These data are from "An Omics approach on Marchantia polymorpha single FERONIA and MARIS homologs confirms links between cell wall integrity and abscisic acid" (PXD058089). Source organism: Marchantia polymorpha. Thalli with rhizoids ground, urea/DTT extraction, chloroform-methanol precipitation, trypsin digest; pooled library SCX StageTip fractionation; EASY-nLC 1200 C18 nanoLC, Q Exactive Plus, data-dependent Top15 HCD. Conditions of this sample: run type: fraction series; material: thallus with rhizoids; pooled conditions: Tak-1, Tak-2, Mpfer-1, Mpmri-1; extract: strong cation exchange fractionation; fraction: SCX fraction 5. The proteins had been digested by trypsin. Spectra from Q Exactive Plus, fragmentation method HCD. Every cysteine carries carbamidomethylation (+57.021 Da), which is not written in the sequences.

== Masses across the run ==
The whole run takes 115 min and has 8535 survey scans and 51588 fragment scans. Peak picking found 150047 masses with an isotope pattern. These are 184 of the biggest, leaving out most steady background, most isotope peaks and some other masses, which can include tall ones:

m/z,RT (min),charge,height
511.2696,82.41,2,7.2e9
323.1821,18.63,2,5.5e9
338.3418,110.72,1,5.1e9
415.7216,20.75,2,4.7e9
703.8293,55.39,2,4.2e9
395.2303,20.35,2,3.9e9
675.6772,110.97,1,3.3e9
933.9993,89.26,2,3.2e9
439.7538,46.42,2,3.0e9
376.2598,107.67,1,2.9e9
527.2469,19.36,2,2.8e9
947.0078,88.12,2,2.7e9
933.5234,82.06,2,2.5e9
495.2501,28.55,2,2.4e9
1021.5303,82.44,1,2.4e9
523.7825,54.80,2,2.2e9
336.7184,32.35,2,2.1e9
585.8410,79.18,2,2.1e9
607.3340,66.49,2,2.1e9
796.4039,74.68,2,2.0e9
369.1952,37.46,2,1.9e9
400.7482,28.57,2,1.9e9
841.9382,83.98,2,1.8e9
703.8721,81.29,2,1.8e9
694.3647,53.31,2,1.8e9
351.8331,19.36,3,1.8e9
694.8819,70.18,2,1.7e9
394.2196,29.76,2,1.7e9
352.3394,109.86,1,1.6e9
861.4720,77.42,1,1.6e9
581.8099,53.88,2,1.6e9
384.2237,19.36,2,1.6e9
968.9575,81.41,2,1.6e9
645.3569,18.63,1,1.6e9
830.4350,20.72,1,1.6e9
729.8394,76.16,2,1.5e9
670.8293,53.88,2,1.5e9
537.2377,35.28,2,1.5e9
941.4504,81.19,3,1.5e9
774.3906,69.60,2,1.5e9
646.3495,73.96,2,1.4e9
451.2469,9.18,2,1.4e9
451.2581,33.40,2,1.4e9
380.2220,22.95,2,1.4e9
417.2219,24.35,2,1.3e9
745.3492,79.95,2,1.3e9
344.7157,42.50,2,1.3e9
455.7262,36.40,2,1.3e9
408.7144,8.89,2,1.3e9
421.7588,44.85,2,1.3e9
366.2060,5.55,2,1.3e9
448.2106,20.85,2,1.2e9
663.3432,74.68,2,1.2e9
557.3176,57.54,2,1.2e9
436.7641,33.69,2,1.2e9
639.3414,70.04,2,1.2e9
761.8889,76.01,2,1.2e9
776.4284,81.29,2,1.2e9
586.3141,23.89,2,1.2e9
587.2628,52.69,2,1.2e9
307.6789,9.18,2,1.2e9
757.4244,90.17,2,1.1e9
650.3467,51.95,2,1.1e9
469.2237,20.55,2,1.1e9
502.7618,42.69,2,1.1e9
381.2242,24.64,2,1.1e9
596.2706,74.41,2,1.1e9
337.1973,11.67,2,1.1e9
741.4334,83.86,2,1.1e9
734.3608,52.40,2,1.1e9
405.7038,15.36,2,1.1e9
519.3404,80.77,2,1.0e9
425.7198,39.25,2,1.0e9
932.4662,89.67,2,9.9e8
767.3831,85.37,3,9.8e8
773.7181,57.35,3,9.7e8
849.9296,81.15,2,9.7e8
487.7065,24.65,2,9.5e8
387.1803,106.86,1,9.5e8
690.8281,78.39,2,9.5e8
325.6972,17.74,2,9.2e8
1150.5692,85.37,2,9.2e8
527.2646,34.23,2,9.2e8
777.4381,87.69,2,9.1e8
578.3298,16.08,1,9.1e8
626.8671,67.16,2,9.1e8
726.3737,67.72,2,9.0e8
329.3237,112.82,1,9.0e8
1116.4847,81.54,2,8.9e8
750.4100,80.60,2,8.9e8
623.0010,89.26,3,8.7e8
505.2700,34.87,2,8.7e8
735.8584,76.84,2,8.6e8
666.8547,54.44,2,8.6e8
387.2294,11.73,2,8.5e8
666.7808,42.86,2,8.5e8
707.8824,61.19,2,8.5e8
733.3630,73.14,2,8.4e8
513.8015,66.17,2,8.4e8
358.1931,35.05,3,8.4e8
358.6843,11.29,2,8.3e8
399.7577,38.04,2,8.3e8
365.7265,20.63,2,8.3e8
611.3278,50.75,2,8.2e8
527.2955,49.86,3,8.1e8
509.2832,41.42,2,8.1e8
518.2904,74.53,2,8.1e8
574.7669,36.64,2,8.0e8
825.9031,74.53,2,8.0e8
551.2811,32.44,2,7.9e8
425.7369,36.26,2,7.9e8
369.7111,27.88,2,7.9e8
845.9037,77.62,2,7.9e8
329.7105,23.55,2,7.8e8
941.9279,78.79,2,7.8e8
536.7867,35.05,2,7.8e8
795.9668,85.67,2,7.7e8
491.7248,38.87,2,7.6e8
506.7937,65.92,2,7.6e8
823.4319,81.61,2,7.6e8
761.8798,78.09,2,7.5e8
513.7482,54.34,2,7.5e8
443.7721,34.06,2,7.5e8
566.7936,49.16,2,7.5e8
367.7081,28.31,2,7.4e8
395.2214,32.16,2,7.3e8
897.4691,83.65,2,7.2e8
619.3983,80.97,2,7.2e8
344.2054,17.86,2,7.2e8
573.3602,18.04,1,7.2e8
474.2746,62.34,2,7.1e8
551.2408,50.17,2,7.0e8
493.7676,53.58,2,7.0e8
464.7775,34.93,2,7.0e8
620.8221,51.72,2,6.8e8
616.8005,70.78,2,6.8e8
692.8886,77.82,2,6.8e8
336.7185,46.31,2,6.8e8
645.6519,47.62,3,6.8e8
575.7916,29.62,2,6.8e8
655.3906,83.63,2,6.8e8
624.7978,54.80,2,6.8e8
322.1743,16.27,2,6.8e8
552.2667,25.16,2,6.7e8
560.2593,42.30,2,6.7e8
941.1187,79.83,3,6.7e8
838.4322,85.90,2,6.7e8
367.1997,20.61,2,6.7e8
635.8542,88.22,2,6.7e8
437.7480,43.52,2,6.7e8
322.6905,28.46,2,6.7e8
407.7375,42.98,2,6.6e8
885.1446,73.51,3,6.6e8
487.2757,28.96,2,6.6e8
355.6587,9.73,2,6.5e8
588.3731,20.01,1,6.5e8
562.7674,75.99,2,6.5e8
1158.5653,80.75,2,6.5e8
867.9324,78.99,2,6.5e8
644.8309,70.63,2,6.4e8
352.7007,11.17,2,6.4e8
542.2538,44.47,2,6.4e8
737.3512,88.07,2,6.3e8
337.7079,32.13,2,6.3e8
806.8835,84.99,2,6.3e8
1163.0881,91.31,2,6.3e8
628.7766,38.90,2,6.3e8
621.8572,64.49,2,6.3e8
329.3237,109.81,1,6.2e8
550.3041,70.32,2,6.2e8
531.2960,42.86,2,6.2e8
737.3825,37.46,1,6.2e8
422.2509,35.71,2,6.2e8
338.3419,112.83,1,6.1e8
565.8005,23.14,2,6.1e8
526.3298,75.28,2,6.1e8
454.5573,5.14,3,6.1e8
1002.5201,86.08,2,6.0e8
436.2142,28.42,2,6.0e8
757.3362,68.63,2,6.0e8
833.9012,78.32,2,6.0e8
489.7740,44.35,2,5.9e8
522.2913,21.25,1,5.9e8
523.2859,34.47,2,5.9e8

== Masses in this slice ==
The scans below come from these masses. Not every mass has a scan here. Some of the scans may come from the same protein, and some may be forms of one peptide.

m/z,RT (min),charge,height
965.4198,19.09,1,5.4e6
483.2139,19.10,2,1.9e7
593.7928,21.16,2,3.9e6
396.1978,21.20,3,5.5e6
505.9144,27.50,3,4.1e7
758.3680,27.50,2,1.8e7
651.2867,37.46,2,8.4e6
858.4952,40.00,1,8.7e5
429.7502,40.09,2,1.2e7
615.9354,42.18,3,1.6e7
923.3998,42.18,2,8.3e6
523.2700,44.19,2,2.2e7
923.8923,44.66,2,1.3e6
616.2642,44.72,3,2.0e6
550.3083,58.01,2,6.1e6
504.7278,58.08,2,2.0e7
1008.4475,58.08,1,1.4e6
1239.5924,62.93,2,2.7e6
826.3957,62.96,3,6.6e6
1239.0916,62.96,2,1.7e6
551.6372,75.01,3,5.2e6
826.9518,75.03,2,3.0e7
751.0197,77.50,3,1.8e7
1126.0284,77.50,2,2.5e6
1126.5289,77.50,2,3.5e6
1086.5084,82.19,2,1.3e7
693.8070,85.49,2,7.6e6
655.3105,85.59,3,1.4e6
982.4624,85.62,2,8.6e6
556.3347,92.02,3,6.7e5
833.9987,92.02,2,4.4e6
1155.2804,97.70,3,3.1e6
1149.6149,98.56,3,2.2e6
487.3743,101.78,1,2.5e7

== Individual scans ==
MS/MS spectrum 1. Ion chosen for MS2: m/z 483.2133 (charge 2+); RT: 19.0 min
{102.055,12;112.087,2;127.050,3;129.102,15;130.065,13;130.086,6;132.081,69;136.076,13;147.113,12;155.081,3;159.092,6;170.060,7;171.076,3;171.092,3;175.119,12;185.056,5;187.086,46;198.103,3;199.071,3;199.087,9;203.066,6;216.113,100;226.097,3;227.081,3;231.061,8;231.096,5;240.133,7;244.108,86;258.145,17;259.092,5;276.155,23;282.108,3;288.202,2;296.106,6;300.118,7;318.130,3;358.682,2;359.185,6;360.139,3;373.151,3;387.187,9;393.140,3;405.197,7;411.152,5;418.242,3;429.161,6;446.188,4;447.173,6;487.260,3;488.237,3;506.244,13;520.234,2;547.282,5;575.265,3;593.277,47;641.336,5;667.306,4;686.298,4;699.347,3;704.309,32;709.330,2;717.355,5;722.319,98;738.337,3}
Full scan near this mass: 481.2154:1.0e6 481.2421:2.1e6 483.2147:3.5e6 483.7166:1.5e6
Identified fragments:
y1 +K	147.113
y2 +E	276.155
y3 +E	405.197
y4 +T	506.244
y5 +S	593.277
y6 +E	722.319
b2 +GW	244.108
b3 +E	373.151
y1-H2O	129.102
y1-NH3	130.086
y2-H2O	258.145
y3-H2O	387.187
y4-H2O	488.237
y5-H2O	575.265
y6-H2O	704.309
y7-NH3 2+	446.188
b2-H2O	226.097
a2	216.113
internal TE	231.096
internal EE	259.092
internal EST-H2O	300.118
internal EST	318.130
internal TEE	360.139
internal ESTE	447.173
imm. E	102.055
imm. W	159.092
Ranked matches: {"GWESTEEK": 0.99}
From: Methyltransferase (AXG93_3791s1070, A0A176WNM5)

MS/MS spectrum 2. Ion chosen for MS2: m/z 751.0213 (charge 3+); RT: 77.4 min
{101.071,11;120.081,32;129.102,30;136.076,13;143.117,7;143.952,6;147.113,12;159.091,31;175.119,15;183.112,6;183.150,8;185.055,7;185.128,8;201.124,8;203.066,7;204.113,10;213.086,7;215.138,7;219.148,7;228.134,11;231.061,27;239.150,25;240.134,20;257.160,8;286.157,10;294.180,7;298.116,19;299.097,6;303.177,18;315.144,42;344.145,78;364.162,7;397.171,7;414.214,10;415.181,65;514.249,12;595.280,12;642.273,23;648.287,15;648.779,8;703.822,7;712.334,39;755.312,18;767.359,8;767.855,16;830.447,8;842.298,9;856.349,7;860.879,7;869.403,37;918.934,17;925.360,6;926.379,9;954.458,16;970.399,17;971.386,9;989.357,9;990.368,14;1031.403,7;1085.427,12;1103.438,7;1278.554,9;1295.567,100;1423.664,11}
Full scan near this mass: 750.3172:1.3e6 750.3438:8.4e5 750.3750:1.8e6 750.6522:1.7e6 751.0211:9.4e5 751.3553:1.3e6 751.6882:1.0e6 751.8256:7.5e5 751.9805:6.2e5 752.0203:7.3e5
Identified fragments:
y1 +R	175.119
y2 +Q	303.177
y4 +YE	595.280
y5 +C	755.312
y7 +NT	970.399
y8 +D	1085.427
y10 +PL	1295.567
y10 2+	648.287
y11 +K	1423.664
y11 2+	712.334
y13 2+ +WQ	869.403
y14 2+ +V	918.934
y15 2+ +A	954.458
b2 +DD	231.061
b3 +L	344.145
b4 +A	415.181
b5 +V	514.249
y11-NH3 2+	703.822
y12-H2O 2+	767.359
y12-NH3 2+	767.855
b4-H2O	397.171
a2	203.066
internal LA	185.128
internal QK	257.160
internal VW	286.157
internal WQ	315.144
internal VWQ	414.214
imm. Q	101.071
imm. Y	136.076
imm. W	159.091
Ranked matches: {"DDLAVWQKPLDNTCYEQR": 0.99}
From: Methyltransferase (AXG93_3791s1070, A0A176WNM5)

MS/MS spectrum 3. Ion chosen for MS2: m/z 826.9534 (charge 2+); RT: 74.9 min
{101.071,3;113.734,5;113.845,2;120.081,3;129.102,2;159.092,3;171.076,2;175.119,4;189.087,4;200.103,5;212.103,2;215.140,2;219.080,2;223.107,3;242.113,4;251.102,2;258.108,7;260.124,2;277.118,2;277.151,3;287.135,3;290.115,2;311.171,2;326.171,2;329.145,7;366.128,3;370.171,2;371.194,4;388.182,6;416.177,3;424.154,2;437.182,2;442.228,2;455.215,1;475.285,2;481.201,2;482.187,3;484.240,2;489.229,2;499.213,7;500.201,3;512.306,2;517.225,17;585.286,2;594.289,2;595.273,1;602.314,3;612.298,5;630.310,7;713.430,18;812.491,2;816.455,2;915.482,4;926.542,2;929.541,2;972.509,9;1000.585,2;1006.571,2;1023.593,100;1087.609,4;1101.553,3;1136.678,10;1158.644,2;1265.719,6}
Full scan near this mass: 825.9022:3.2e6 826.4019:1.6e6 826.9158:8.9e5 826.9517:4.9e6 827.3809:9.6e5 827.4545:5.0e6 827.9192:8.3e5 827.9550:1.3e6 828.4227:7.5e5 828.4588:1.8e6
Identified fragments:
y1 +R	175.119
y6	713.430
y7 +V	812.491
y8 +N	926.542
y9 +P	1023.593
y9 2+	512.306
y10 +I	1136.678
y11 +E	1265.719
b2 +TS	189.087
b3 +A	260.124
b4 +Q	388.182
b5 +E	517.225
b6 +I	630.310
y9-NH3	1006.571
b2-H2O	171.076
b3-H2O	242.113
b4-H2O	370.171
b5-H2O	499.213
b5-NH3	500.201
b6-H2O	612.298
a5	489.229
a6	602.314
internal AQ	200.103
internal PN	212.103
internal LT	215.140
internal QE	258.108
internal SAQ	287.135
internal PNV	311.171
internal AQE	329.145
internal QEI	371.194
internal SAQE	416.177
internal AQEI	442.228
imm. Q	101.071
Ranked matches: {"TSAQEIPNVPLTQVR": 0.99}
From: Protein transport protein Sec24-like CEF (Mp_7g13350, A0AAF6BZ51)

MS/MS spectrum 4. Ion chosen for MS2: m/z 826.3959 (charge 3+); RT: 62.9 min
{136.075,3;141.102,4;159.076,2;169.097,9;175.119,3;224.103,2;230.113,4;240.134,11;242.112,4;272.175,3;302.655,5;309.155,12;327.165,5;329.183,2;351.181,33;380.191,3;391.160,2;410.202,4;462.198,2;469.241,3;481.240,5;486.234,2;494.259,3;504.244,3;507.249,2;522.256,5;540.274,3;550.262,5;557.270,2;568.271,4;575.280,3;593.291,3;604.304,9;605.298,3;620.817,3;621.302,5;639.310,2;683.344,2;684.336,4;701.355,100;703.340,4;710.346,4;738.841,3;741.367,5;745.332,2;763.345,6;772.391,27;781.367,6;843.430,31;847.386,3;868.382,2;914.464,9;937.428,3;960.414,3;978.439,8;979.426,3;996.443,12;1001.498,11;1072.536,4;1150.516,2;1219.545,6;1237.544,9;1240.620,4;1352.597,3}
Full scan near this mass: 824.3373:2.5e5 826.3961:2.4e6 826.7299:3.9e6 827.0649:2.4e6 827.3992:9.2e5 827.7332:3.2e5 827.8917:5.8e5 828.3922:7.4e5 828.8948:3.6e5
Identified fragments:
y1 +R	175.119
y5	507.249
y6 +P	604.304
y6 2+	302.655
y7 +P	701.355
y7 2+	351.181
y8 +A	772.391
y9 +A	843.430
y10 +A	914.464
y11 +S	1001.498
y12 +A	1072.536
y14 +PA	1240.620
y14 2+	620.817
y17 2+ +PGS	741.367
b5	522.256
b6 +A	593.291
b9 +GMS	868.382
b10 +Q	996.443
b12 +PG	1150.516
b13 +S	1237.544
y7-H2O	683.344
y7-NH3	684.336
b4-H2O	391.160
b5-H2O	504.244
b6-H2O	575.280
b8-H2O	763.345
b10-H2O	978.439
b10-NH3	979.426
b13-H2O	1219.545
a5	494.259
internal PA-CO	141.102
internal AS	159.076
internal PA	169.097
internal PGS-H2O	224.103
internal AAS	230.113
internal PAA	240.134
internal PGS	242.112
internal SPAA	327.165
internal PGSPA	410.202
internal PAASAA	469.241
internal PGSPAA	481.240
imm. Y	136.075
Ranked matches: {"YGSTIAGMSQPGSPAASAAAPPSGTSR": 0.99}
From: Protein transport protein Sec24-like CEF (Mp_7g13350, A0AAF6BZ51)

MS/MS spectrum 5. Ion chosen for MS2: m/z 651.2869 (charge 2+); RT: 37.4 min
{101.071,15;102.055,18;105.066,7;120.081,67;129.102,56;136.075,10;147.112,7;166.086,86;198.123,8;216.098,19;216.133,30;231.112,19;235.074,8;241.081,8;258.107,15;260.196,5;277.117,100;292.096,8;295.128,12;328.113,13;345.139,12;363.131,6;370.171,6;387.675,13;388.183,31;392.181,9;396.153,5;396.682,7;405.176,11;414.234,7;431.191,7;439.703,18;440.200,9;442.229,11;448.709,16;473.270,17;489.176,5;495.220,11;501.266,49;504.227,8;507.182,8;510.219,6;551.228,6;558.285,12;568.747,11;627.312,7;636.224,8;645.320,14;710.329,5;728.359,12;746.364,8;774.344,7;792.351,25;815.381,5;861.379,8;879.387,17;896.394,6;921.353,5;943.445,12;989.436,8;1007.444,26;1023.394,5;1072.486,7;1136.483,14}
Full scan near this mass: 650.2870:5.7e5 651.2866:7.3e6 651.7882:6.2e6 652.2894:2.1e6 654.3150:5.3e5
Identified fragments:
y1 +F	166.086
y2 +E	295.128
y4 +SQ	510.219
b2 +SK	216.133
b4 +GD	388.183
b5 +I	501.266
b6 +G	558.285
b7 +S	645.320
b8 +M[+15.9949]	792.351
b8 2+	396.682
b9 +S	879.387
b9 2+	440.200
b10 +Q	1007.444
b10 2+	504.227
b11 +E	1136.483
b11 2+	568.747
y2-H2O	277.117
y3-H2O	405.176
b2-H2O	198.123
b4-H2O	370.171
b7-H2O	627.312
b8-CH4SO	728.359
b8-H2O	774.344
b8-H2O 2+	387.675
b9-H2O	861.379
b9-H2O 2+	431.191
b10-CH4SO	943.445
b10-H2O	989.436
b10-H2O 2+	495.220
b11-CH4SO	1072.486
a5	473.270
internal SQ	216.098
internal SM[+15.9949]	235.074
internal QE	258.107
internal GSM[+15.9949]	292.096
internal SQE	345.139
internal M[+15.9949]SQ	363.131
internal KGDI	414.234
imm. Q	101.071
imm. E	102.055
imm. F	120.081
Ranked matches: {"SKGDIGSM[+15.9949]SQEF": 0.99}
From: Histone H2A (AXG93_1629s1020, A0A176WE44)

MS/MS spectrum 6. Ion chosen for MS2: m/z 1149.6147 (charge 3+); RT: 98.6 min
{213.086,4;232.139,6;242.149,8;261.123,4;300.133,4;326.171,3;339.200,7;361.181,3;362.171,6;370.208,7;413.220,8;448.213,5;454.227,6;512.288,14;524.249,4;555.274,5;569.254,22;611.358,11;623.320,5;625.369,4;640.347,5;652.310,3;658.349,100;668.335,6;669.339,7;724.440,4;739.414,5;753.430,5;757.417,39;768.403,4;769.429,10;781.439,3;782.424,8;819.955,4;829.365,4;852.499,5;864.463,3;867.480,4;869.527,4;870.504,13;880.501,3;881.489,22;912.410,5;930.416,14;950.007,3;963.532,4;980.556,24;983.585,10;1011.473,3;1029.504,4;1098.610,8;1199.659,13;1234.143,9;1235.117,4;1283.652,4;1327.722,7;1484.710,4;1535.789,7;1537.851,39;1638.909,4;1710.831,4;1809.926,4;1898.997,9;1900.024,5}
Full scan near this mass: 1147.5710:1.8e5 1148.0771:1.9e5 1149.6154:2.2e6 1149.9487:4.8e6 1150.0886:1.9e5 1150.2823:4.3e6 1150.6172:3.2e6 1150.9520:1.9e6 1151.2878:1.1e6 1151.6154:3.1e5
Identified fragments:
y2 +GR	232.139
y3 +E	361.181
y4 +S	448.213
y6 +PL	658.349
y7 +V	757.417
y8 +I	870.504
y9 +L	983.585
y10 +D	1098.610
y11 +T	1199.659
y12 +Q	1327.722
y14 +PL	1537.851
y14 2+	769.429
y15 +T	1638.909
y15 2+	819.955
y17 2+ +PY	950.007
y22 2+	1234.143
b2 +LQ	242.149
b3 +Q	370.208
b6 +PAM	669.339
b7 +L	782.424
b8 +V	881.489
b9 +V	980.556
y7-H2O	739.414
b6-NH3	652.310
b8-NH3	864.463
b9-NH3	963.532
internal PD	213.086
internal PY	261.123
internal PDI	326.171
internal PLQ	339.200
internal PYT	362.171
internal PAML	413.220
internal PDIQ	454.227
internal PAMLV	512.288
internal PLQTD	555.274
internal PDIQD	569.254
internal PAMLVV	611.358
Ranked matches: {"LQQPAMLVVPDIQDPYTPLQTDLIVPLSEGR": 0.99}
From: Protein transport protein Sec24-like CEF (Mp_7g13350, A0AAF6BZ51)

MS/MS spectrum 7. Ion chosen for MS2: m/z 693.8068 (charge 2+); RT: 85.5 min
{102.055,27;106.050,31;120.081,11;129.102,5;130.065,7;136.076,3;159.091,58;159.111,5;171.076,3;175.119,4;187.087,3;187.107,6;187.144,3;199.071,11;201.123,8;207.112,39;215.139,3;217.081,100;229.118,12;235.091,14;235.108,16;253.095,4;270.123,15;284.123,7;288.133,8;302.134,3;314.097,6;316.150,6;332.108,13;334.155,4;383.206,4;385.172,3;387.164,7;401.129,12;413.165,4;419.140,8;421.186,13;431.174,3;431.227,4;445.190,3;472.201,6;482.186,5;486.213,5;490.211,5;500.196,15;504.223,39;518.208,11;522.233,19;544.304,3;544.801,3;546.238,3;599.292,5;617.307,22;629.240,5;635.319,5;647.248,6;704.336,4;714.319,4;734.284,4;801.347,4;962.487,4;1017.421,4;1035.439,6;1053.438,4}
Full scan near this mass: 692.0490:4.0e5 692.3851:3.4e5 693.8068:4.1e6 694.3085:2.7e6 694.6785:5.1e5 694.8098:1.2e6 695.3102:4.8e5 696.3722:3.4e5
Identified fragments:
y1 +S	106.050
y2 +E	235.091
y3 +V	334.155
b2 +SF	235.108
b3 +W	421.186
b4 +T	522.233
b5 +I	635.319
b9	1053.438
y2-H2O	217.081
y3-H2O	316.150
y5-H2O	518.208
y6-H2O	647.248
y7-H2O	734.284
b4-H2O	504.223
b5-H2O	617.307
b6-H2O	704.336
b9-H2O	1035.439
a2	207.112
internal SV-CO	159.111
internal SV	187.107
internal TI-CO	187.144
internal IS	201.123
internal TI	215.139
internal VE	229.118
internal WT-H2O	270.123
internal DSV-H2O	284.123
internal WT	288.133
internal DSV	302.134
internal SED-H2O	314.097
internal SED	332.108
internal SEDS	419.140
internal EDSV	431.174
internal ISED	445.190
imm. E	102.055
imm. F	120.081
imm. W	159.091
Ranked matches: {"SFWTISEDSVES": 0.95}
From: Methyltransferase (AXG93_3791s1070, A0A176WNM5)

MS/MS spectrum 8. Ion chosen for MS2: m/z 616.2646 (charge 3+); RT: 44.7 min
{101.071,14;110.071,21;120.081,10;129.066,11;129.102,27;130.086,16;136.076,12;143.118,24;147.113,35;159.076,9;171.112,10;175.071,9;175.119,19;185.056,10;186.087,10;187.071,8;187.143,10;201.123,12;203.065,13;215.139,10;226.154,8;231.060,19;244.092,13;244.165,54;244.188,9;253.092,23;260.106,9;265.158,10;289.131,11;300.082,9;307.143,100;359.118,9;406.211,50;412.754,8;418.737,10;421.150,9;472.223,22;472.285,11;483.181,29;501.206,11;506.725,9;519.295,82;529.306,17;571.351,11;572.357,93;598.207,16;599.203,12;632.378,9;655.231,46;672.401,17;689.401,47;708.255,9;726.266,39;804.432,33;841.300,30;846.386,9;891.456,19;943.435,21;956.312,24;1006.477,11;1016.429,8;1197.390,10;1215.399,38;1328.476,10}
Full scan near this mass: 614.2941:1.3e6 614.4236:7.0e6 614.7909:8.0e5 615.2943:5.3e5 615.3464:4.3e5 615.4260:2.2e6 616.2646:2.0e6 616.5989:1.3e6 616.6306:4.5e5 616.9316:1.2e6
Identified fragments:
y1 +K	147.113
y2 +C	307.143
y3 +V	406.211
y4 +L	519.295
y5 +I	632.378
y6 +G	689.401
y7 +D	804.432
y8 +S	891.456
y9 +D	1006.477
b2 +HD	253.092
b4 +TE	483.181
b5 +N[+0.9840]	598.207
b6 +G	655.231
b7 +A	726.266
b8 +D	841.300
b8 2+	421.150
b9 +D	956.312
b12 +SDG	1215.399
b13 +I	1328.476
y1-H2O	129.102
y1-NH3	130.086
y2-H2O	289.131
b7-H2O	708.255
b12-H2O	1197.390
b12-H2O 2+	599.203
internal GA-CO	101.071
internal GA	129.066
internal GI-CO	143.118
internal AD-CO	159.076
internal GI	171.112
internal DS-CO	175.071
internal DS-H2O	185.056
internal AD	187.071
internal DS	203.065
internal DD	231.060
internal N[+0.9840]GA	244.092
internal VC	260.106
internal N[+0.9840]GAD	359.118
imm. H	110.071
Ranked matches: {"HDTEN[+0.9840]GADDSDGILVCK": 0.99}
From: Methyltransferase (AXG93_3791s1070, A0A176WNM5)

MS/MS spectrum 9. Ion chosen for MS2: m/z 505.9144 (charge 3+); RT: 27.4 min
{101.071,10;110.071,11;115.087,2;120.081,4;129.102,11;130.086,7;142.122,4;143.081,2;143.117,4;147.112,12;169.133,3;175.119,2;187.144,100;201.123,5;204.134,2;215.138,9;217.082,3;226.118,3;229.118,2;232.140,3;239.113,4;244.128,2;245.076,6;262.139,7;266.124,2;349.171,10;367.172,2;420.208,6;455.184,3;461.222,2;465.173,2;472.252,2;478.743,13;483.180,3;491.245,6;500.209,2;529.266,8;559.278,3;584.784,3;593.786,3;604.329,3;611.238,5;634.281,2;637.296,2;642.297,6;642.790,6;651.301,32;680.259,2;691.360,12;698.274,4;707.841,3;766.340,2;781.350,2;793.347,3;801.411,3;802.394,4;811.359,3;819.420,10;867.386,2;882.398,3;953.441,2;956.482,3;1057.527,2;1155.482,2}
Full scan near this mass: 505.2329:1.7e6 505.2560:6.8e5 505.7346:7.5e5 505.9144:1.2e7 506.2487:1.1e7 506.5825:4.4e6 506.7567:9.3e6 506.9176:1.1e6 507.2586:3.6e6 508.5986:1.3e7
Identified fragments:
y1 +K	147.112
y2 +D	262.139
y3 +S	349.171
y4 +A	420.208
y5 +A	491.245
y6 +L	604.329
y7 +S	691.360
y8 +Q	819.420
y9 +H	956.482
y9 2+	478.743
y10 +T	1057.527
y10 2+	529.266
y11 2+ +E	593.786
y12 2+ +D	651.301
y13 2+ +I	707.841
b2 +TI	215.138
y1-H2O	129.102
y1-NH3	130.086
y2-H2O	244.128
y8-H2O	801.411
y8-NH3	802.394
y11-H2O 2+	584.784
y12-H2O 2+	642.297
y12-NH3 2+	642.790
a2	187.144
internal AA-CO	115.087
internal AA	143.081
internal SL	201.123
internal DE-CO	217.082
internal ID	229.118
internal TH	239.113
internal DE	245.076
internal HQ	266.124
internal THQ	367.172
internal DETH	483.180
imm. Q	101.071
imm. H	110.071
Ranked matches: {"TIDETHQSLAASDK": 0.99}
From: Methyltransferase (AXG93_3791s1070, A0A176WNM5)

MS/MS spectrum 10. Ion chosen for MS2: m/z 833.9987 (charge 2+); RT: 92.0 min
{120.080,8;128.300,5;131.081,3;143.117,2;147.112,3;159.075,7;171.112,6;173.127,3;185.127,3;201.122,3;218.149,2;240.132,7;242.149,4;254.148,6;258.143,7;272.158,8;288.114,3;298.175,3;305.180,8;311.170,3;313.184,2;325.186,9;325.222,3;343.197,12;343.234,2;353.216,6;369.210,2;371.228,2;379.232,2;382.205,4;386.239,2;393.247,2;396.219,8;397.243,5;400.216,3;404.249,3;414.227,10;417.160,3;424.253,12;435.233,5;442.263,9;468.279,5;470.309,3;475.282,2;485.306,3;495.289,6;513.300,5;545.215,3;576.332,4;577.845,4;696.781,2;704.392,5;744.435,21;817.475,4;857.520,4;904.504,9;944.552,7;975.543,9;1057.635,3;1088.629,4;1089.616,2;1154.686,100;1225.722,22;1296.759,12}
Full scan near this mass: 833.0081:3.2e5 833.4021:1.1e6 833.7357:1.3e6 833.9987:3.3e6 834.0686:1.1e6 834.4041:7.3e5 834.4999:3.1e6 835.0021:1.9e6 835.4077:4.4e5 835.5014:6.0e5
Identified fragments:
y3 +YPR	435.233
y6 +PLV	744.435
y7 +I	857.520
y8 +S	944.552
y9 +L	1057.635
y10 +P	1154.686
y10 2+	577.845
y11 +A	1225.722
y12 +A	1296.759
b2 +VA	171.112
b3 +S	258.143
b4 +L	371.228
b5 +A	442.263
b6 +A	513.300
b3-H2O	240.132
b4-H2O	353.216
b5-H2O	424.253
b6-H2O	495.289
a2	143.117
a4	343.234
a6	485.306
internal SL-CO	173.127
internal LA	185.127
internal SL	201.122
internal ASL-H2O	254.148
internal ASL	272.158
internal PLS	298.175
internal ASLA	343.197
internal APLS	369.210
Ranked matches: {"VASLAAPLSIPLVYPR": 0.99}
From: Protein transport protein Sec24-like CEF (Mp_7g13350, A0AAF6BZ51)
Looks chimeric with: SAEEQSEADSFGTALASLQTAVSAK, charge 3, m/z 833.40; its peaks: y1 147.112, b2 159.075, y2 218.149, y3 305.180, y4 404.249, b4 417.160, y5 475.282, b5 545.215, y6 576.332, y7 704.392, y8 817.475, y9 904.504, y10 975.543, y11 1088.629

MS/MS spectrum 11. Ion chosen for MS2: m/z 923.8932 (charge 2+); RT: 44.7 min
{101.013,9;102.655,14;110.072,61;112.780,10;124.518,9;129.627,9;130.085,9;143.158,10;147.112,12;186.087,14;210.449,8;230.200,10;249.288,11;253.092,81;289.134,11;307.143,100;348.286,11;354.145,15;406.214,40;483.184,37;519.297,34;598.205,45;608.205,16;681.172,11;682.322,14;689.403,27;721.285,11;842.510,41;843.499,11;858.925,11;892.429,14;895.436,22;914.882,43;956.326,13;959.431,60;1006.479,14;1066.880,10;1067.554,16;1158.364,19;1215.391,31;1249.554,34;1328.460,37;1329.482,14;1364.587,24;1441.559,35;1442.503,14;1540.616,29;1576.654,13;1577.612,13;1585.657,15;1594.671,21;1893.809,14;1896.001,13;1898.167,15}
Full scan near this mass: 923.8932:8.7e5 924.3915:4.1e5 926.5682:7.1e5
Same neutral mass as scan 8, in a different charge state and at about the same time. Shared peaks include scan 8's b9, b12, y1, y2, y3, y4, y6 and y9.
Identified fragments:
y1 +K	147.112
y2 +C	307.143
y3 +V	406.214
y4 +L	519.297
y6 +GI	689.403
y9 +DSD	1006.479
y12 +GAD	1249.554
y13 +N[+0.9840]	1364.587
y15 +TE	1594.671
b2 +HD	253.092
b3 +T	354.145
b4 +E	483.184
b5 +N[+0.9840]	598.205
b9	956.326
b11 +SD	1158.364
b12 +G	1215.391
b12 2+	608.205
b14 +IL	1441.559
b14 2+	721.285
b15 +V	1540.616
y1-NH3	130.085
y15-H2O	1576.654
prec-H2O 2+	914.882
imm. H	110.072
Ranked matches: {"HDTEN[+0.9840]GADDSDGILVCK": 0.99}
From: Methyltransferase (AXG93_3791s1070, A0A176WNM5)

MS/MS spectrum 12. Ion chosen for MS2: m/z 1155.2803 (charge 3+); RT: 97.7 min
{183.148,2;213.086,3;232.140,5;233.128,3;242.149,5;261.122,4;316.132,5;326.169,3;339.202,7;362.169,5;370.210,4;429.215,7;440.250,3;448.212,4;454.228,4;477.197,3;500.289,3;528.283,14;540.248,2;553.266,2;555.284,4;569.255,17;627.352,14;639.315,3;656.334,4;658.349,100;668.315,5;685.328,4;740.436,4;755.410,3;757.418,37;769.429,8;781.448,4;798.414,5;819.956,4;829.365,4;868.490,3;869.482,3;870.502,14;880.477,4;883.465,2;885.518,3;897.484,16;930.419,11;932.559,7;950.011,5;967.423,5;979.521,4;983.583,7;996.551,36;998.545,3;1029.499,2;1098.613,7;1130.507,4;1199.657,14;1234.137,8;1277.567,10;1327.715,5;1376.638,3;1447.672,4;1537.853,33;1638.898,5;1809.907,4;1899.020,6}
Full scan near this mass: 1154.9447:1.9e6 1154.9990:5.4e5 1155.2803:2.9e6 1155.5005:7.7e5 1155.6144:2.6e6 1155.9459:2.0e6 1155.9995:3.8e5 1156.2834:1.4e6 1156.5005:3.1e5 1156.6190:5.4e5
Identified fragments:
y2 +GR	232.140
y4 +SE	448.212
y6 +PL	658.349
y7 +V	757.418
y8 +I	870.502
y9 +L	983.583
y10 +D	1098.613
y11 +T	1199.657
y12 +Q	1327.715
y14 +PL	1537.853
y14 2+	769.429
y15 +T	1638.898
y15 2+	819.956
y17 +PY	1899.020
y17 2+	950.011
y22 2+	1234.137
b2 +LQ	242.149
b3 +Q	370.210
b6 +PAM[+15.9949]	685.328
b7 +L	798.414
b8 +V	897.484
b9 +V	996.551
b9-CH4SO	932.559
b9-NH3	979.521
internal PD	213.086
internal PY-CO	233.128
internal PY	261.122
internal PAM[+15.9949]	316.132
internal PDI	326.169
internal PLQ	339.202
internal PYT	362.169
internal PAM[+15.9949]L	429.215
internal TPLQ	440.250
internal PDIQ	454.228
internal DPYT	477.197
internal PAM[+15.9949]LV	528.283
internal PDIQD	569.255
internal PAM[+15.9949]LVV	627.352
Ranked matches: {"LQQPAM[+15.9949]LVVPDIQDPYTPLQTDLIVPLSEGR with an M+1 precursor": 0.98}
From: Protein transport protein Sec24-like CEF (Mp_7g13350, A0AAF6BZ51)

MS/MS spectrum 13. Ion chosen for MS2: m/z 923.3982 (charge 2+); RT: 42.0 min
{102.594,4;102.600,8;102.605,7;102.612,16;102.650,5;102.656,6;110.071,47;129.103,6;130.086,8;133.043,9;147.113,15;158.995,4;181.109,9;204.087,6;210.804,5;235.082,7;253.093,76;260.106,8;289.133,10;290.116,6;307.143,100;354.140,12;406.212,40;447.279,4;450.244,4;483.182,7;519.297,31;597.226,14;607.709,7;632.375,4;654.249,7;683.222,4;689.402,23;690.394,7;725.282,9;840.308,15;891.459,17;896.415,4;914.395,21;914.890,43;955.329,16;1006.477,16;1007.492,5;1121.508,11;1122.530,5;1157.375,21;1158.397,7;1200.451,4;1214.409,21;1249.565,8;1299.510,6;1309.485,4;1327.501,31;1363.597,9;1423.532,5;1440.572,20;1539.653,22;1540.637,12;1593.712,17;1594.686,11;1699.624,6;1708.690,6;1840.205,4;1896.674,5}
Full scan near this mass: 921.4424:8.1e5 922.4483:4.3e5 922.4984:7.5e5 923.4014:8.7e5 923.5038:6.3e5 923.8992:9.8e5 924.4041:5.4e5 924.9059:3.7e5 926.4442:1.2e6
Compared with scan 11, the neutral mass is about 0.99 Da lighter. Shared peaks include scan 11's b4, y1, y2, y3, y4, y6, y9 and y12. Shifted by that mass, divided by the ion's charge: scan 11's b5 to 597.226, b9 to 955.329, b11 to 1157.375, b12 to 1214.409, b12 2+ to 607.709.
Identified fragments:
y1 +K	147.113
y2 +C	307.143
y3 +V	406.212
y4 +L	519.297
y5 +I	632.375
y6 +G	689.402
y8 +SD	891.459
y9 +D	1006.477
y10 +D	1121.508
y12 +GA	1249.565
y13 +N	1363.597
y15 +TE	1593.712
b2 +HD	253.093
b3 +T	354.140
b4 +E	483.182
b5 +N	597.226
b6 +G	654.249
b7 +A	725.282
b8 +D	840.308
b9 +D	955.329
b11 +SD	1157.375
b12 +G	1214.409
b12 2+	607.709
b13 +I	1327.501
b14 +L	1440.572
b15 +V	1539.653
y1-H2O	129.103
y1-NH3	130.086
y2-H2O	289.133
y2-NH3	290.116
b2-H2O	235.082
b13-H2O	1309.485
a13	1299.510
prec-H2O 2+	914.395
prec-NH3 2+	914.890
internal VC	260.106
imm. H	110.071
imm. C(cam)	133.043
Ranked matches: {"HDTENGADDSDGILVCK": 0.99}
From: Methyltransferase (AXG93_3791s1070, A0A176WNM5)

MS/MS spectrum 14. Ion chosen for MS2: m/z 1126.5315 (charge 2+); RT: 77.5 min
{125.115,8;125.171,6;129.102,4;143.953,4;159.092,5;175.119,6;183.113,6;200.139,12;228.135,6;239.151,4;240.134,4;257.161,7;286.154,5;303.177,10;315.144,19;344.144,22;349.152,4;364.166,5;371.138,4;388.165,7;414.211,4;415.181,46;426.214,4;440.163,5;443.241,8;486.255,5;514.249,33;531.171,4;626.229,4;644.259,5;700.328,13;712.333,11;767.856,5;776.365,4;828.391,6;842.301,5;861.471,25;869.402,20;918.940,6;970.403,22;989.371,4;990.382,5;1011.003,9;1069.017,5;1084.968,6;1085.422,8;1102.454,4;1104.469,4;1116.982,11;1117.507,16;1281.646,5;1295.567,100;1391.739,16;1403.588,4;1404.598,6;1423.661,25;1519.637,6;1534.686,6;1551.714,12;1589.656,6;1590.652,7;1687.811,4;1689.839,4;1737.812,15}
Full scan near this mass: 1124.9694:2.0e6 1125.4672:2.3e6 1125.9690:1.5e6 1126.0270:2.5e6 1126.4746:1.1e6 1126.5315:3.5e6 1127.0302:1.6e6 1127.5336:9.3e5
Identified fragments:
y1 +R	175.119
y2 +Q	303.177
y7	970.403
y8 +D	1085.422
y10 +PL	1295.567
y11 +K	1423.661
y11 2+	712.333
y12 +Q	1551.714
y12 2+	776.365
y13 +W	1737.812
y13 2+	869.402
y14 2+ +V	918.940
y16 2+ +LA	1011.003
b3 +DDL	344.144
b4 +A	415.181
b5 +V	514.249
b6 +W	700.328
b7 +Q	828.391
b11	1281.646
y2-NH3	286.154
y3-H2O	414.211
y12-NH3	1534.686
y12-NH3 2+	767.856
a5	486.255
prec-NH3 2+	1117.507
internal QK	257.161
internal WQ	315.144
internal WQK	443.241
imm. W	159.092
Ranked matches: {"DDLAVWQKPLDNTCYEQR with an M+1 precursor": 0.99}
From: Methyltransferase (AXG93_3791s1070, A0A176WNM5)

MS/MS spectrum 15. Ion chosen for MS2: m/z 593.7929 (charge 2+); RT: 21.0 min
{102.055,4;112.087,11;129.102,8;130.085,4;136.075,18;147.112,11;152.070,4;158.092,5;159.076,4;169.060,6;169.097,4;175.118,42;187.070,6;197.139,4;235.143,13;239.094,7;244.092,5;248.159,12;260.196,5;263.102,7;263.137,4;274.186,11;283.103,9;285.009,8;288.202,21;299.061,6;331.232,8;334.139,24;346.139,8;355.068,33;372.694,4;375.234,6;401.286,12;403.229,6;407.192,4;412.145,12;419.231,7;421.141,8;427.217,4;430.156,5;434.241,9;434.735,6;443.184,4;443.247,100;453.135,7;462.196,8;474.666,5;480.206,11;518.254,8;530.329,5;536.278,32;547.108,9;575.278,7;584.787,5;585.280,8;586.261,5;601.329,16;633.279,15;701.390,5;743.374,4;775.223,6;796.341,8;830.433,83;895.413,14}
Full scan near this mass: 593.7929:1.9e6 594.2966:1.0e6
Identified fragments:
y1 +R	175.118
y3 +LS	375.234
y5 +PE	601.329
y7 2+ +QR	443.247
y9 2+ +AD	536.278
b2 +DA	187.070
b4 +DQ	430.156
b5 +R	586.261
y1-NH3	158.092
y7-H2O 2+	434.241
y7-NH3 2+	434.735
b2-H2O	169.060
b4-H2O	412.145
a2	159.076
prec-H2O 2+	584.787
prec-NH3 2+	585.280
internal PELS	427.217
imm. E	102.055
imm. R-NH3	112.087
Ranked matches: {"DADQRPELSR": 0.98}
From: Protein transport protein Sec24-like CEF (Mp_7g13350, A0AAF6BZ51)

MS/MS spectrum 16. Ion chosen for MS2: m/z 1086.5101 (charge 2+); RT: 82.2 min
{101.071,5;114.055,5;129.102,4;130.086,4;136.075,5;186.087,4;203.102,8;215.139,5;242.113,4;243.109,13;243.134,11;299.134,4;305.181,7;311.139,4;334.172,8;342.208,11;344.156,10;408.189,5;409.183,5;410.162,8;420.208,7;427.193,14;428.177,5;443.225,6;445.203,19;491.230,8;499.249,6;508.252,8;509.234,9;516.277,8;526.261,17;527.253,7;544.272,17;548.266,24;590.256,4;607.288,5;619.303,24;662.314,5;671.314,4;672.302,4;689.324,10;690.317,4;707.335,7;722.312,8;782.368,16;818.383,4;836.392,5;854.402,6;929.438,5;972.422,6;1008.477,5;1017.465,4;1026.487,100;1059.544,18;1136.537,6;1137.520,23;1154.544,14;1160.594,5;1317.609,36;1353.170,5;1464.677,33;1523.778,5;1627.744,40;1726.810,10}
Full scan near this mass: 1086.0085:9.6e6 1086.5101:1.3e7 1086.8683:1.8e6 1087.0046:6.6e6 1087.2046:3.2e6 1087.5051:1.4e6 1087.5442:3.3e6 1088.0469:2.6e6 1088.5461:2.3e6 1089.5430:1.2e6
Identified fragments:
y3 +SAK	305.181
y4 +D	420.208
y6 +GA	548.266
y7 +A	619.303
y8 +Y	782.368
y9 +F	929.438
y10 +P	1026.487
y11 +Q	1154.544
y12 +Y	1317.609
y13 +F	1464.677
y14 +Y	1627.744
y15 +V	1726.810
b2 +TT	203.102
b5 +GGQ	445.203
b6 +V	544.272
b7 +Y	707.335
b8 +F	854.402
b9 +Y	1017.465
y1-H2O	129.102
y1-NH3	130.086
y10-H2O	1008.477
y11-H2O	1136.537
y11-NH3	1137.520
b3-H2O	242.113
b4-H2O	299.134
b5-H2O	427.193
b5-NH3	428.177
b6-H2O	526.261
b7-H2O	689.324
b8-H2O	836.392
a6	516.277
internal GQ	186.087
internal GGQ	243.109
internal YF	311.139
internal TGGQ	344.156
internal PFY	408.189
internal PFYAGA	607.288
imm. Q	101.071
imm. Y	136.075
Ranked matches: {"TTGGQVYFYQPFYAGADSAK with an M+1 precursor": 0.99}
From: Protein transport protein Sec24-like CEF (Mp_7g13350, A0AAF6BZ51)

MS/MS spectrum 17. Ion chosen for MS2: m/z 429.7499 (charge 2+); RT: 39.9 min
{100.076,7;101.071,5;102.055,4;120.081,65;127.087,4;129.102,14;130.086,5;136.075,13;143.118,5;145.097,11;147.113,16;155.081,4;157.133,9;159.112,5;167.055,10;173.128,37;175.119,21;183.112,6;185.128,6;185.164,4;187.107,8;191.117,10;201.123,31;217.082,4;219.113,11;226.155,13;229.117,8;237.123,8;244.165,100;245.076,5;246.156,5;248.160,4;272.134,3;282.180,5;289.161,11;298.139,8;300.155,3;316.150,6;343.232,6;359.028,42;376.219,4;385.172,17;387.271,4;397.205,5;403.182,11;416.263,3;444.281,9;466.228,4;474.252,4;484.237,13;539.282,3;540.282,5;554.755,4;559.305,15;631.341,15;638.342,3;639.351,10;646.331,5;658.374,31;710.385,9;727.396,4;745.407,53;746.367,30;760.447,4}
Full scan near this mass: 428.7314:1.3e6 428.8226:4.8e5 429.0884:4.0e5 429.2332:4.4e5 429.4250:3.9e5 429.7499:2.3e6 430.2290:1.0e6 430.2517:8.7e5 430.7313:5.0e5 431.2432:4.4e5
Identified fragments:
y1 +K	147.113
y2 +P	244.165
y3 +V	343.232
y4 +T	444.281
y5 +D	559.305
y6 +V	658.374
y7 +S	745.407
b2 +IS	201.123
y1-H2O	129.102
y1-NH3	130.086
y2-H2O	226.155
y7-H2O	727.396
b2-H2O	183.112
b3-H2O	282.180
b4-H2O	397.205
a2	173.128
internal VDT-H2O	298.139
internal VDT	316.150
internal SVDT	403.182
Ranked matches: {"ISVDTVPK": 0.99}
From: Methyltransferase (AXG93_3791s1070, A0A176WNM5)

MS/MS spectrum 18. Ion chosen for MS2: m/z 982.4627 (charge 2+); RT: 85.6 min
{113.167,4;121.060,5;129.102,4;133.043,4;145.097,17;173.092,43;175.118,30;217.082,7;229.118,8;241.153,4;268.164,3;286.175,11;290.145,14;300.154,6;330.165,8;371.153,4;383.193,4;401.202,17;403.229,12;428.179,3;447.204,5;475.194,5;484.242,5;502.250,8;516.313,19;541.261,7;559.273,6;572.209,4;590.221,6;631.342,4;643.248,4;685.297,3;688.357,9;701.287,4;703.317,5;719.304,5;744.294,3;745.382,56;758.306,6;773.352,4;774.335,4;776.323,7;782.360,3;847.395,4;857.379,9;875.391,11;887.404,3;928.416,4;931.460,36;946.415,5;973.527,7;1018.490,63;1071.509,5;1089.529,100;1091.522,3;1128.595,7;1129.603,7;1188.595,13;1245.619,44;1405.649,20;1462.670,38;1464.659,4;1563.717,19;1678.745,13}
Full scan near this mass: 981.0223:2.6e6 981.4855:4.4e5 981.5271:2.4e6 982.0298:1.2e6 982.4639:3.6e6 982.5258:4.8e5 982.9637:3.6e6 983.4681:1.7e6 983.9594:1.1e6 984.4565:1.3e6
Identified fragments:
y1 +R	175.118
y2 +D	290.145
y3 +L	403.229
y4 +L	516.313
y5 +D	631.342
y6 +G	688.357
y7 +G	745.382
y8 +W	931.460
y9 +S	1018.490
y10 +A	1089.529
y11 +V	1188.595
y12 +G	1245.619
y13 +C	1405.649
y14 +G	1462.670
y15 +T	1563.717
y15 2+	782.360
y16 +D	1678.745
b2 +TA	173.092
b3 +L	286.175
b4 +D	401.202
b5 +T	502.250
b6 +G	559.273
b7 +C	719.304
b8 +G	776.323
b9 +V	875.391
y15-H2O 2+	773.352
y17-H2O 2+	887.404
b3-H2O	268.164
b4-H2O	383.193
b5-H2O	484.242
b6-H2O	541.261
b7-H2O	701.287
b8-H2O	758.306
b9-H2O	857.379
b10-H2O	928.416
a2	145.097
a9	847.395
internal DT	217.082
internal LD	229.118
internal ALD	300.154
internal LDT	330.165
imm. C(cam)	133.043
Ranked matches: {"TALDTGCGVASWGGDLLDR": 0.99}
From: Methyltransferase (AXG93_3791s1070, A0A176WNM5)

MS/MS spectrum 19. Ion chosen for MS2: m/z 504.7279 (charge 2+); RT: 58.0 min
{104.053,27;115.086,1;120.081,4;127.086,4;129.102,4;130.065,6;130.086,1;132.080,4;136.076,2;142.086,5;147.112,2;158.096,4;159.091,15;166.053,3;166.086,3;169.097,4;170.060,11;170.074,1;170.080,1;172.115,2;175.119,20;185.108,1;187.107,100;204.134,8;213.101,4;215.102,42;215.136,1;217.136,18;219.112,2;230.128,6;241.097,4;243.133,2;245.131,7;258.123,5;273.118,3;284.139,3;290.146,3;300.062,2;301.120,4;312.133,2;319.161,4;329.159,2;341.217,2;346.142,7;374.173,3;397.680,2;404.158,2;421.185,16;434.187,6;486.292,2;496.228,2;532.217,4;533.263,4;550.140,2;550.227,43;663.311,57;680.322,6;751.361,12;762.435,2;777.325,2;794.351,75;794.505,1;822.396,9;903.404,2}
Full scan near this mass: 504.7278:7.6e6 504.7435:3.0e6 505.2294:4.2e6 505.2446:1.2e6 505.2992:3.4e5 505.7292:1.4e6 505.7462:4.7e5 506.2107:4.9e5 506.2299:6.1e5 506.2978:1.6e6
Identified fragments:
y1 +R	175.119
y2 +D	290.146
y3 +M	421.185
y4 +E	550.227
y5 +L	663.311
y6 +M	794.351
y6 2+	397.680
b2 +DV	215.102
b3 +M	346.142
y2-NH3	273.118
y3-NH3	404.158
y4-H2O	532.217
y6-NH3	777.325
a2	187.107
internal ML-CO	217.136
internal LE	243.133
internal ML	245.131
internal MLE	374.173
imm. M	104.053
Ranked matches: {"DVMLEMDR": 0.99}
From: Methyltransferase (AXG93_3791s1070, A0A176WNM5)
Looks chimeric with: WAAFVDDGK, charge 2, m/z 504.74; its peaks: y1 147.112, y2 204.134, b2 258.123, y3 319.161, b3 329.159, y4 434.187, y6 680.322, y7 751.361, y8 822.396

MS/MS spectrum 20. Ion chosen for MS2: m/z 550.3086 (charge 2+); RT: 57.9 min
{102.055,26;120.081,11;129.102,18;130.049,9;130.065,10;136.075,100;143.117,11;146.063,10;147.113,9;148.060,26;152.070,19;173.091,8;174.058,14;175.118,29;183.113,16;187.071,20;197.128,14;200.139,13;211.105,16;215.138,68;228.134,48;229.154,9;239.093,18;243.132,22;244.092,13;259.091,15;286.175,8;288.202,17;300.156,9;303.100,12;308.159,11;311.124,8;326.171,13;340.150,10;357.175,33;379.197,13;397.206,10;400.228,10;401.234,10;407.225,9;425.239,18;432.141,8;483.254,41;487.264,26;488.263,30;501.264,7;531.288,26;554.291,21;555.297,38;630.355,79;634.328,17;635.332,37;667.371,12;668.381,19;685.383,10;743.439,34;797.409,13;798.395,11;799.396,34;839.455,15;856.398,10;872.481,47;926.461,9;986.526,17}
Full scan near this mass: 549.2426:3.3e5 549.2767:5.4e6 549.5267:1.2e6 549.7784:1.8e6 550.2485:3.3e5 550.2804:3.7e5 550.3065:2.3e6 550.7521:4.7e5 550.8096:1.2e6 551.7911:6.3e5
Identified fragments:
y1 +R	175.118
y2 +I	288.202
y4 +NE	531.288
y5 +V	630.355
y6 +I	743.439
y7 +E	872.481
y8 +N	986.526
b2 +LN	228.134
b3 +E	357.175
b2-NH3	211.105
b3-NH3	340.150
a2	200.139
imm. E	102.055
Ranked matches: {"LNEIVNEIR": 0.99}
From: Protein transport protein Sec24-like CEF (Mp_7g13350, A0AAF6BZ51)

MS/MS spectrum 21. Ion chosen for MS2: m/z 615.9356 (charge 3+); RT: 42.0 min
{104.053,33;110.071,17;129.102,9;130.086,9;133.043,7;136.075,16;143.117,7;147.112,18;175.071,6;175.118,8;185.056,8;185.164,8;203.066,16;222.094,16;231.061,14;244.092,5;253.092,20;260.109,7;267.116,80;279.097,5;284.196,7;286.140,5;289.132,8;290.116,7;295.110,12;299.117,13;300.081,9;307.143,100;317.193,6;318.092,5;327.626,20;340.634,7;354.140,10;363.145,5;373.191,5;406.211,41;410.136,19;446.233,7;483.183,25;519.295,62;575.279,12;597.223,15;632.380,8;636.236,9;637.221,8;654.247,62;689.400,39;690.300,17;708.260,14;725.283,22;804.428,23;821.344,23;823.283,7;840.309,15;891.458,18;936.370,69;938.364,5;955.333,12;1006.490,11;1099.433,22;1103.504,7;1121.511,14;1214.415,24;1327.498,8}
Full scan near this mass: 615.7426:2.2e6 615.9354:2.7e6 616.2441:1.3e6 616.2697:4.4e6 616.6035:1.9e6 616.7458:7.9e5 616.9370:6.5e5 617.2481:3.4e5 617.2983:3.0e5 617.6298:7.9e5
Same neutral mass as scan 13, in a different charge state and at about the same time. Recurring here: that scan's y2, y3, y4, y5, y6, y8, y9 and y10.
Identified fragments:
y1 +K	147.112
y2 +C	307.143
y3 +V	406.211
y4 +L	519.295
y5 +I	632.380
y6 +G	689.400
y7 +D	804.428
y8 +S	891.458
y8 2+	446.233
y9 +D	1006.490
y10 +D	1121.511
b2 +HD	253.092
b3 +T	354.140
b4 +E	483.183
b5 +N	597.223
b5 2+	299.117
b6 +G	654.247
b6 2+	327.626
b7 +A	725.283
b7 2+	363.145
b8 +D	840.309
b9 +D	955.333
b12 +SDG	1214.415
b13 +I	1327.498
y1-H2O	129.102
y1-NH3	130.086
y2-H2O	289.132
y2-NH3	290.116
y10-H2O	1103.504
b6-H2O	636.236
b6-NH3	637.221
b7-NH3	708.260
b8-NH3	823.283
internal DS-CO	175.071
internal DS-H2O	185.056
internal DS	203.066
internal DD	231.061
internal EN	244.092
internal GIL	284.196
internal DGI	286.140
internal DDS-H2O	300.081
internal DDS	318.092
internal LVC	373.191
imm. H	110.071
imm. C(cam)	133.043
Ranked matches: {"HDTENGADDSDGILVCK": 0.99}
From: Methyltransferase (AXG93_3791s1070, A0A176WNM5)

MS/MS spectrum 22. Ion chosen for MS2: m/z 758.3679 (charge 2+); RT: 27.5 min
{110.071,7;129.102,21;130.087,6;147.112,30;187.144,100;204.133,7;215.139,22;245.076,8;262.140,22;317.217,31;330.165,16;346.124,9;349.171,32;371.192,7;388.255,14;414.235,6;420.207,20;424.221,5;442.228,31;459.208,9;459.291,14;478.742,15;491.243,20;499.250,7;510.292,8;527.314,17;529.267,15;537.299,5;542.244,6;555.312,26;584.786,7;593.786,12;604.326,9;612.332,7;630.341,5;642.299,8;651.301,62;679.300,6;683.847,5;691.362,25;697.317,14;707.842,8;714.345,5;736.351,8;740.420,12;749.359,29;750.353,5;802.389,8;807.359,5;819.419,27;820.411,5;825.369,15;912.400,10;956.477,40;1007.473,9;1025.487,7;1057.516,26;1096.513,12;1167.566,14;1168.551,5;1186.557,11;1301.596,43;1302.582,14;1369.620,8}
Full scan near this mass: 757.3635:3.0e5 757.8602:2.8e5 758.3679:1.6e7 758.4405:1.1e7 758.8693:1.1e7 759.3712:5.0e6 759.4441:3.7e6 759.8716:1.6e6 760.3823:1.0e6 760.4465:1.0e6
The same neutral mass as scan 9, in a different charge state and at about the same time. Shared peaks include that scan's y8, y9, y9 2+, y10, y10 2+, y11 2+, y12 2+ and y13 2+.
Identified fragments:
y1 +K	147.112
y2 +D	262.140
y3 +S	349.171
y4 +A	420.207
y5 +A	491.243
y6 +L	604.326
y7 +S	691.362
y8 +Q	819.419
y9 +H	956.477
y9 2+	478.742
y10 +T	1057.516
y10 2+	529.267
y11 +E	1186.557
y11 2+	593.786
y12 +D	1301.596
y12 2+	651.301
y13 2+ +I	707.842
b2 +TI	215.139
b3 +D	330.165
b4 +E	459.208
b6 +TH	697.317
b7 +Q	825.369
b8 +S	912.400
b9 +L	1025.487
b10 +A	1096.513
b11 +A	1167.566
b13 +SD	1369.620
y1-H2O	129.102
y1-NH3	130.087
y8-NH3	802.389
y11-H2O	1168.551
y11-H2O 2+	584.786
y12-H2O 2+	642.299
b5-H2O	542.244
b6-H2O	679.300
b7-H2O	807.359
b9-H2O	1007.473
a2	187.144
prec-H2O 2+	749.359
internal DE	245.076
internal DET	346.124
imm. H	110.071
Ranked matches: {"TIDETHQSLAASDK": 0.99}
From: Methyltransferase (AXG93_3791s1070, A0A176WNM5)

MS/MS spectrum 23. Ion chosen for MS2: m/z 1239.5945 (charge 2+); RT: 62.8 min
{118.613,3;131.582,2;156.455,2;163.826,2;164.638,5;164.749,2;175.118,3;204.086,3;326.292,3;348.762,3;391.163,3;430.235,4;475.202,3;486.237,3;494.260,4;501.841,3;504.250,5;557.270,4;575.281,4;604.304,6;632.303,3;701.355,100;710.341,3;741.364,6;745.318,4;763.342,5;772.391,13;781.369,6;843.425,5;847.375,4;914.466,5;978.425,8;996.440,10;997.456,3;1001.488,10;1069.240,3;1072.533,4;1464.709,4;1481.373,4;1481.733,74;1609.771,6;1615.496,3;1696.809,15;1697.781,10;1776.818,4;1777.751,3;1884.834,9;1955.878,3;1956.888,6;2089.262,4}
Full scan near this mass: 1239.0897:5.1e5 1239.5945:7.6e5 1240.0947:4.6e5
Identified fragments:
y1 +R	175.118
y6	604.304
y7 +P	701.355
y8 +A	772.391
y9 +A	843.425
y10 +A	914.466
y11 +S	1001.488
y12 +A	1072.533
y17	1481.733
y17 2+	741.364
y18 +Q	1609.771
y19 +S	1696.809
b8	781.369
b10 +SQ	996.440
b20	1776.818
y17-NH3	1464.709
b4-H2O	391.163
b5-H2O	504.250
b6-H2O	575.281
b7-H2O	632.303
b8-H2O	763.342
b10-H2O	978.425
Ranked matches: {"YGSTIAGMSQPGSPAASAAAPPSGTSR with an M+1 precursor": 0.90}
From: Protein transport protein Sec24-like CEF (Mp_7g13350, A0AAF6BZ51)

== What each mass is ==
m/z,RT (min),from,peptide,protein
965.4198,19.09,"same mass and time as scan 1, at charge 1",GWESTEEK,Methyltransferase (A0A176WNM5)
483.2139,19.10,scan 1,GWESTEEK,Methyltransferase (A0A176WNM5)
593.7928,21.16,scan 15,DADQRPELSR,Protein transport protein Sec24-like CEF (A0AAF6BZ51)
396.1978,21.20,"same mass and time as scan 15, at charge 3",DADQRPELSR,Protein transport protein Sec24-like CEF (A0AAF6BZ51)
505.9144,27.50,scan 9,TIDETHQSLAASDK,Methyltransferase (A0A176WNM5)
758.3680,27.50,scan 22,TIDETHQSLAASDK,Methyltransferase (A0A176WNM5)
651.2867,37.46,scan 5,SKGDIGSM[+15.9949]SQEF,Histone H2A (A0A176WE44)
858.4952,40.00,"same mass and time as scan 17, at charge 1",ISVDTVPK,Methyltransferase (A0A176WNM5)
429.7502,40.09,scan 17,ISVDTVPK,Methyltransferase (A0A176WNM5)
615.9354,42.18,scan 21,HDTENGADDSDGILVCK,Methyltransferase (A0A176WNM5)
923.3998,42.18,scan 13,HDTENGADDSDGILVCK,Methyltransferase (A0A176WNM5)
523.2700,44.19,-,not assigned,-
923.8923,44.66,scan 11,HDTEN[+0.9840]GADDSDGILVCK,Methyltransferase (A0A176WNM5)
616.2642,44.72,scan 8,HDTEN[+0.9840]GADDSDGILVCK,Methyltransferase (A0A176WNM5)
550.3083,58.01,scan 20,LNEIVNEIR,Protein transport protein Sec24-like CEF (A0AAF6BZ51)
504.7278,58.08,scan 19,DVMLEMDR,Methyltransferase (A0A176WNM5)
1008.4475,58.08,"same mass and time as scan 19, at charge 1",DVMLEMDR,Methyltransferase (A0A176WNM5)
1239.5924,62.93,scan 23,YGSTIAGMSQPGSPAASAAAPPSGTSR with an M+1 precursor,Protein transport protein Sec24-like CEF (A0AAF6BZ51)
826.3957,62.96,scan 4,YGSTIAGMSQPGSPAASAAAPPSGTSR,Protein transport protein Sec24-like CEF (A0AAF6BZ51)
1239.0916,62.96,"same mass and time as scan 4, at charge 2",YGSTIAGMSQPGSPAASAAAPPSGTSR,Protein transport protein Sec24-like CEF (A0AAF6BZ51)
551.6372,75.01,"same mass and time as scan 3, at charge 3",TSAQEIPNVPLTQVR,Protein transport protein Sec24-like CEF (A0AAF6BZ51)
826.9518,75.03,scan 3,TSAQEIPNVPLTQVR,Protein transport protein Sec24-like CEF (A0AAF6BZ51)
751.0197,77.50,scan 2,DDLAVWQKPLDNTCYEQR,Methyltransferase (A0A176WNM5)
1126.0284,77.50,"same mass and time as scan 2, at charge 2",DDLAVWQKPLDNTCYEQR,Methyltransferase (A0A176WNM5)
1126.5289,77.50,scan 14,DDLAVWQKPLDNTCYEQR with an M+1 precursor,Methyltransferase (A0A176WNM5)
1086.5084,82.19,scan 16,TTGGQVYFYQPFYAGADSAK with an M+1 precursor,Protein transport protein Sec24-like CEF (A0AAF6BZ51)
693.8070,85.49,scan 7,SFWTISEDSVES,Methyltransferase (A0A176WNM5)
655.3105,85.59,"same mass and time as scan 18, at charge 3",TALDTGCGVASWGGDLLDR,Methyltransferase (A0A176WNM5)
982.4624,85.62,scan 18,TALDTGCGVASWGGDLLDR,Methyltransferase (A0A176WNM5)
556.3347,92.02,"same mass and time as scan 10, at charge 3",VASLAAPLSIPLVYPR,Protein transport protein Sec24-like CEF (A0AAF6BZ51)
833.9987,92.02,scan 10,VASLAAPLSIPLVYPR,Protein transport protein Sec24-like CEF (A0AAF6BZ51)
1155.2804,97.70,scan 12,LQQPAM[+15.9949]LVVPDIQDPYTPLQTDLIVPLSEGR with an M+1 precursor,Protein transport protein Sec24-like CEF (A0AAF6BZ51)
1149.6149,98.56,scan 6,LQQPAMLVVPDIQDPYTPLQTDLIVPLSEGR,Protein transport protein Sec24-like CEF (A0AAF6BZ51)
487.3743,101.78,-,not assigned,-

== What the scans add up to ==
- Scans 1, 2, 7, 8, 9, 11, 13, 14, 17, 18, 19, 21 and 22: 8 peptides of Methyltransferase (AXG93_3791s1070, A0A176WNM5). These scans cover residues 79-92, 229-247, 339-346, 370-387, 424-431, 562-569, 603-619 and 621-632 of its 632 residues.
- Scans 3, 4, 6, 10, 12, 15, 16, 20 and 23: 7 peptides of Protein transport protein Sec24-like CEF (Mp_7g13350, A0AAF6BZ51). These scans cover residues 355-381, 528-537, 614-644, 762-781, 901-915, 984-999 and 1085-1093 of its 1146 residues.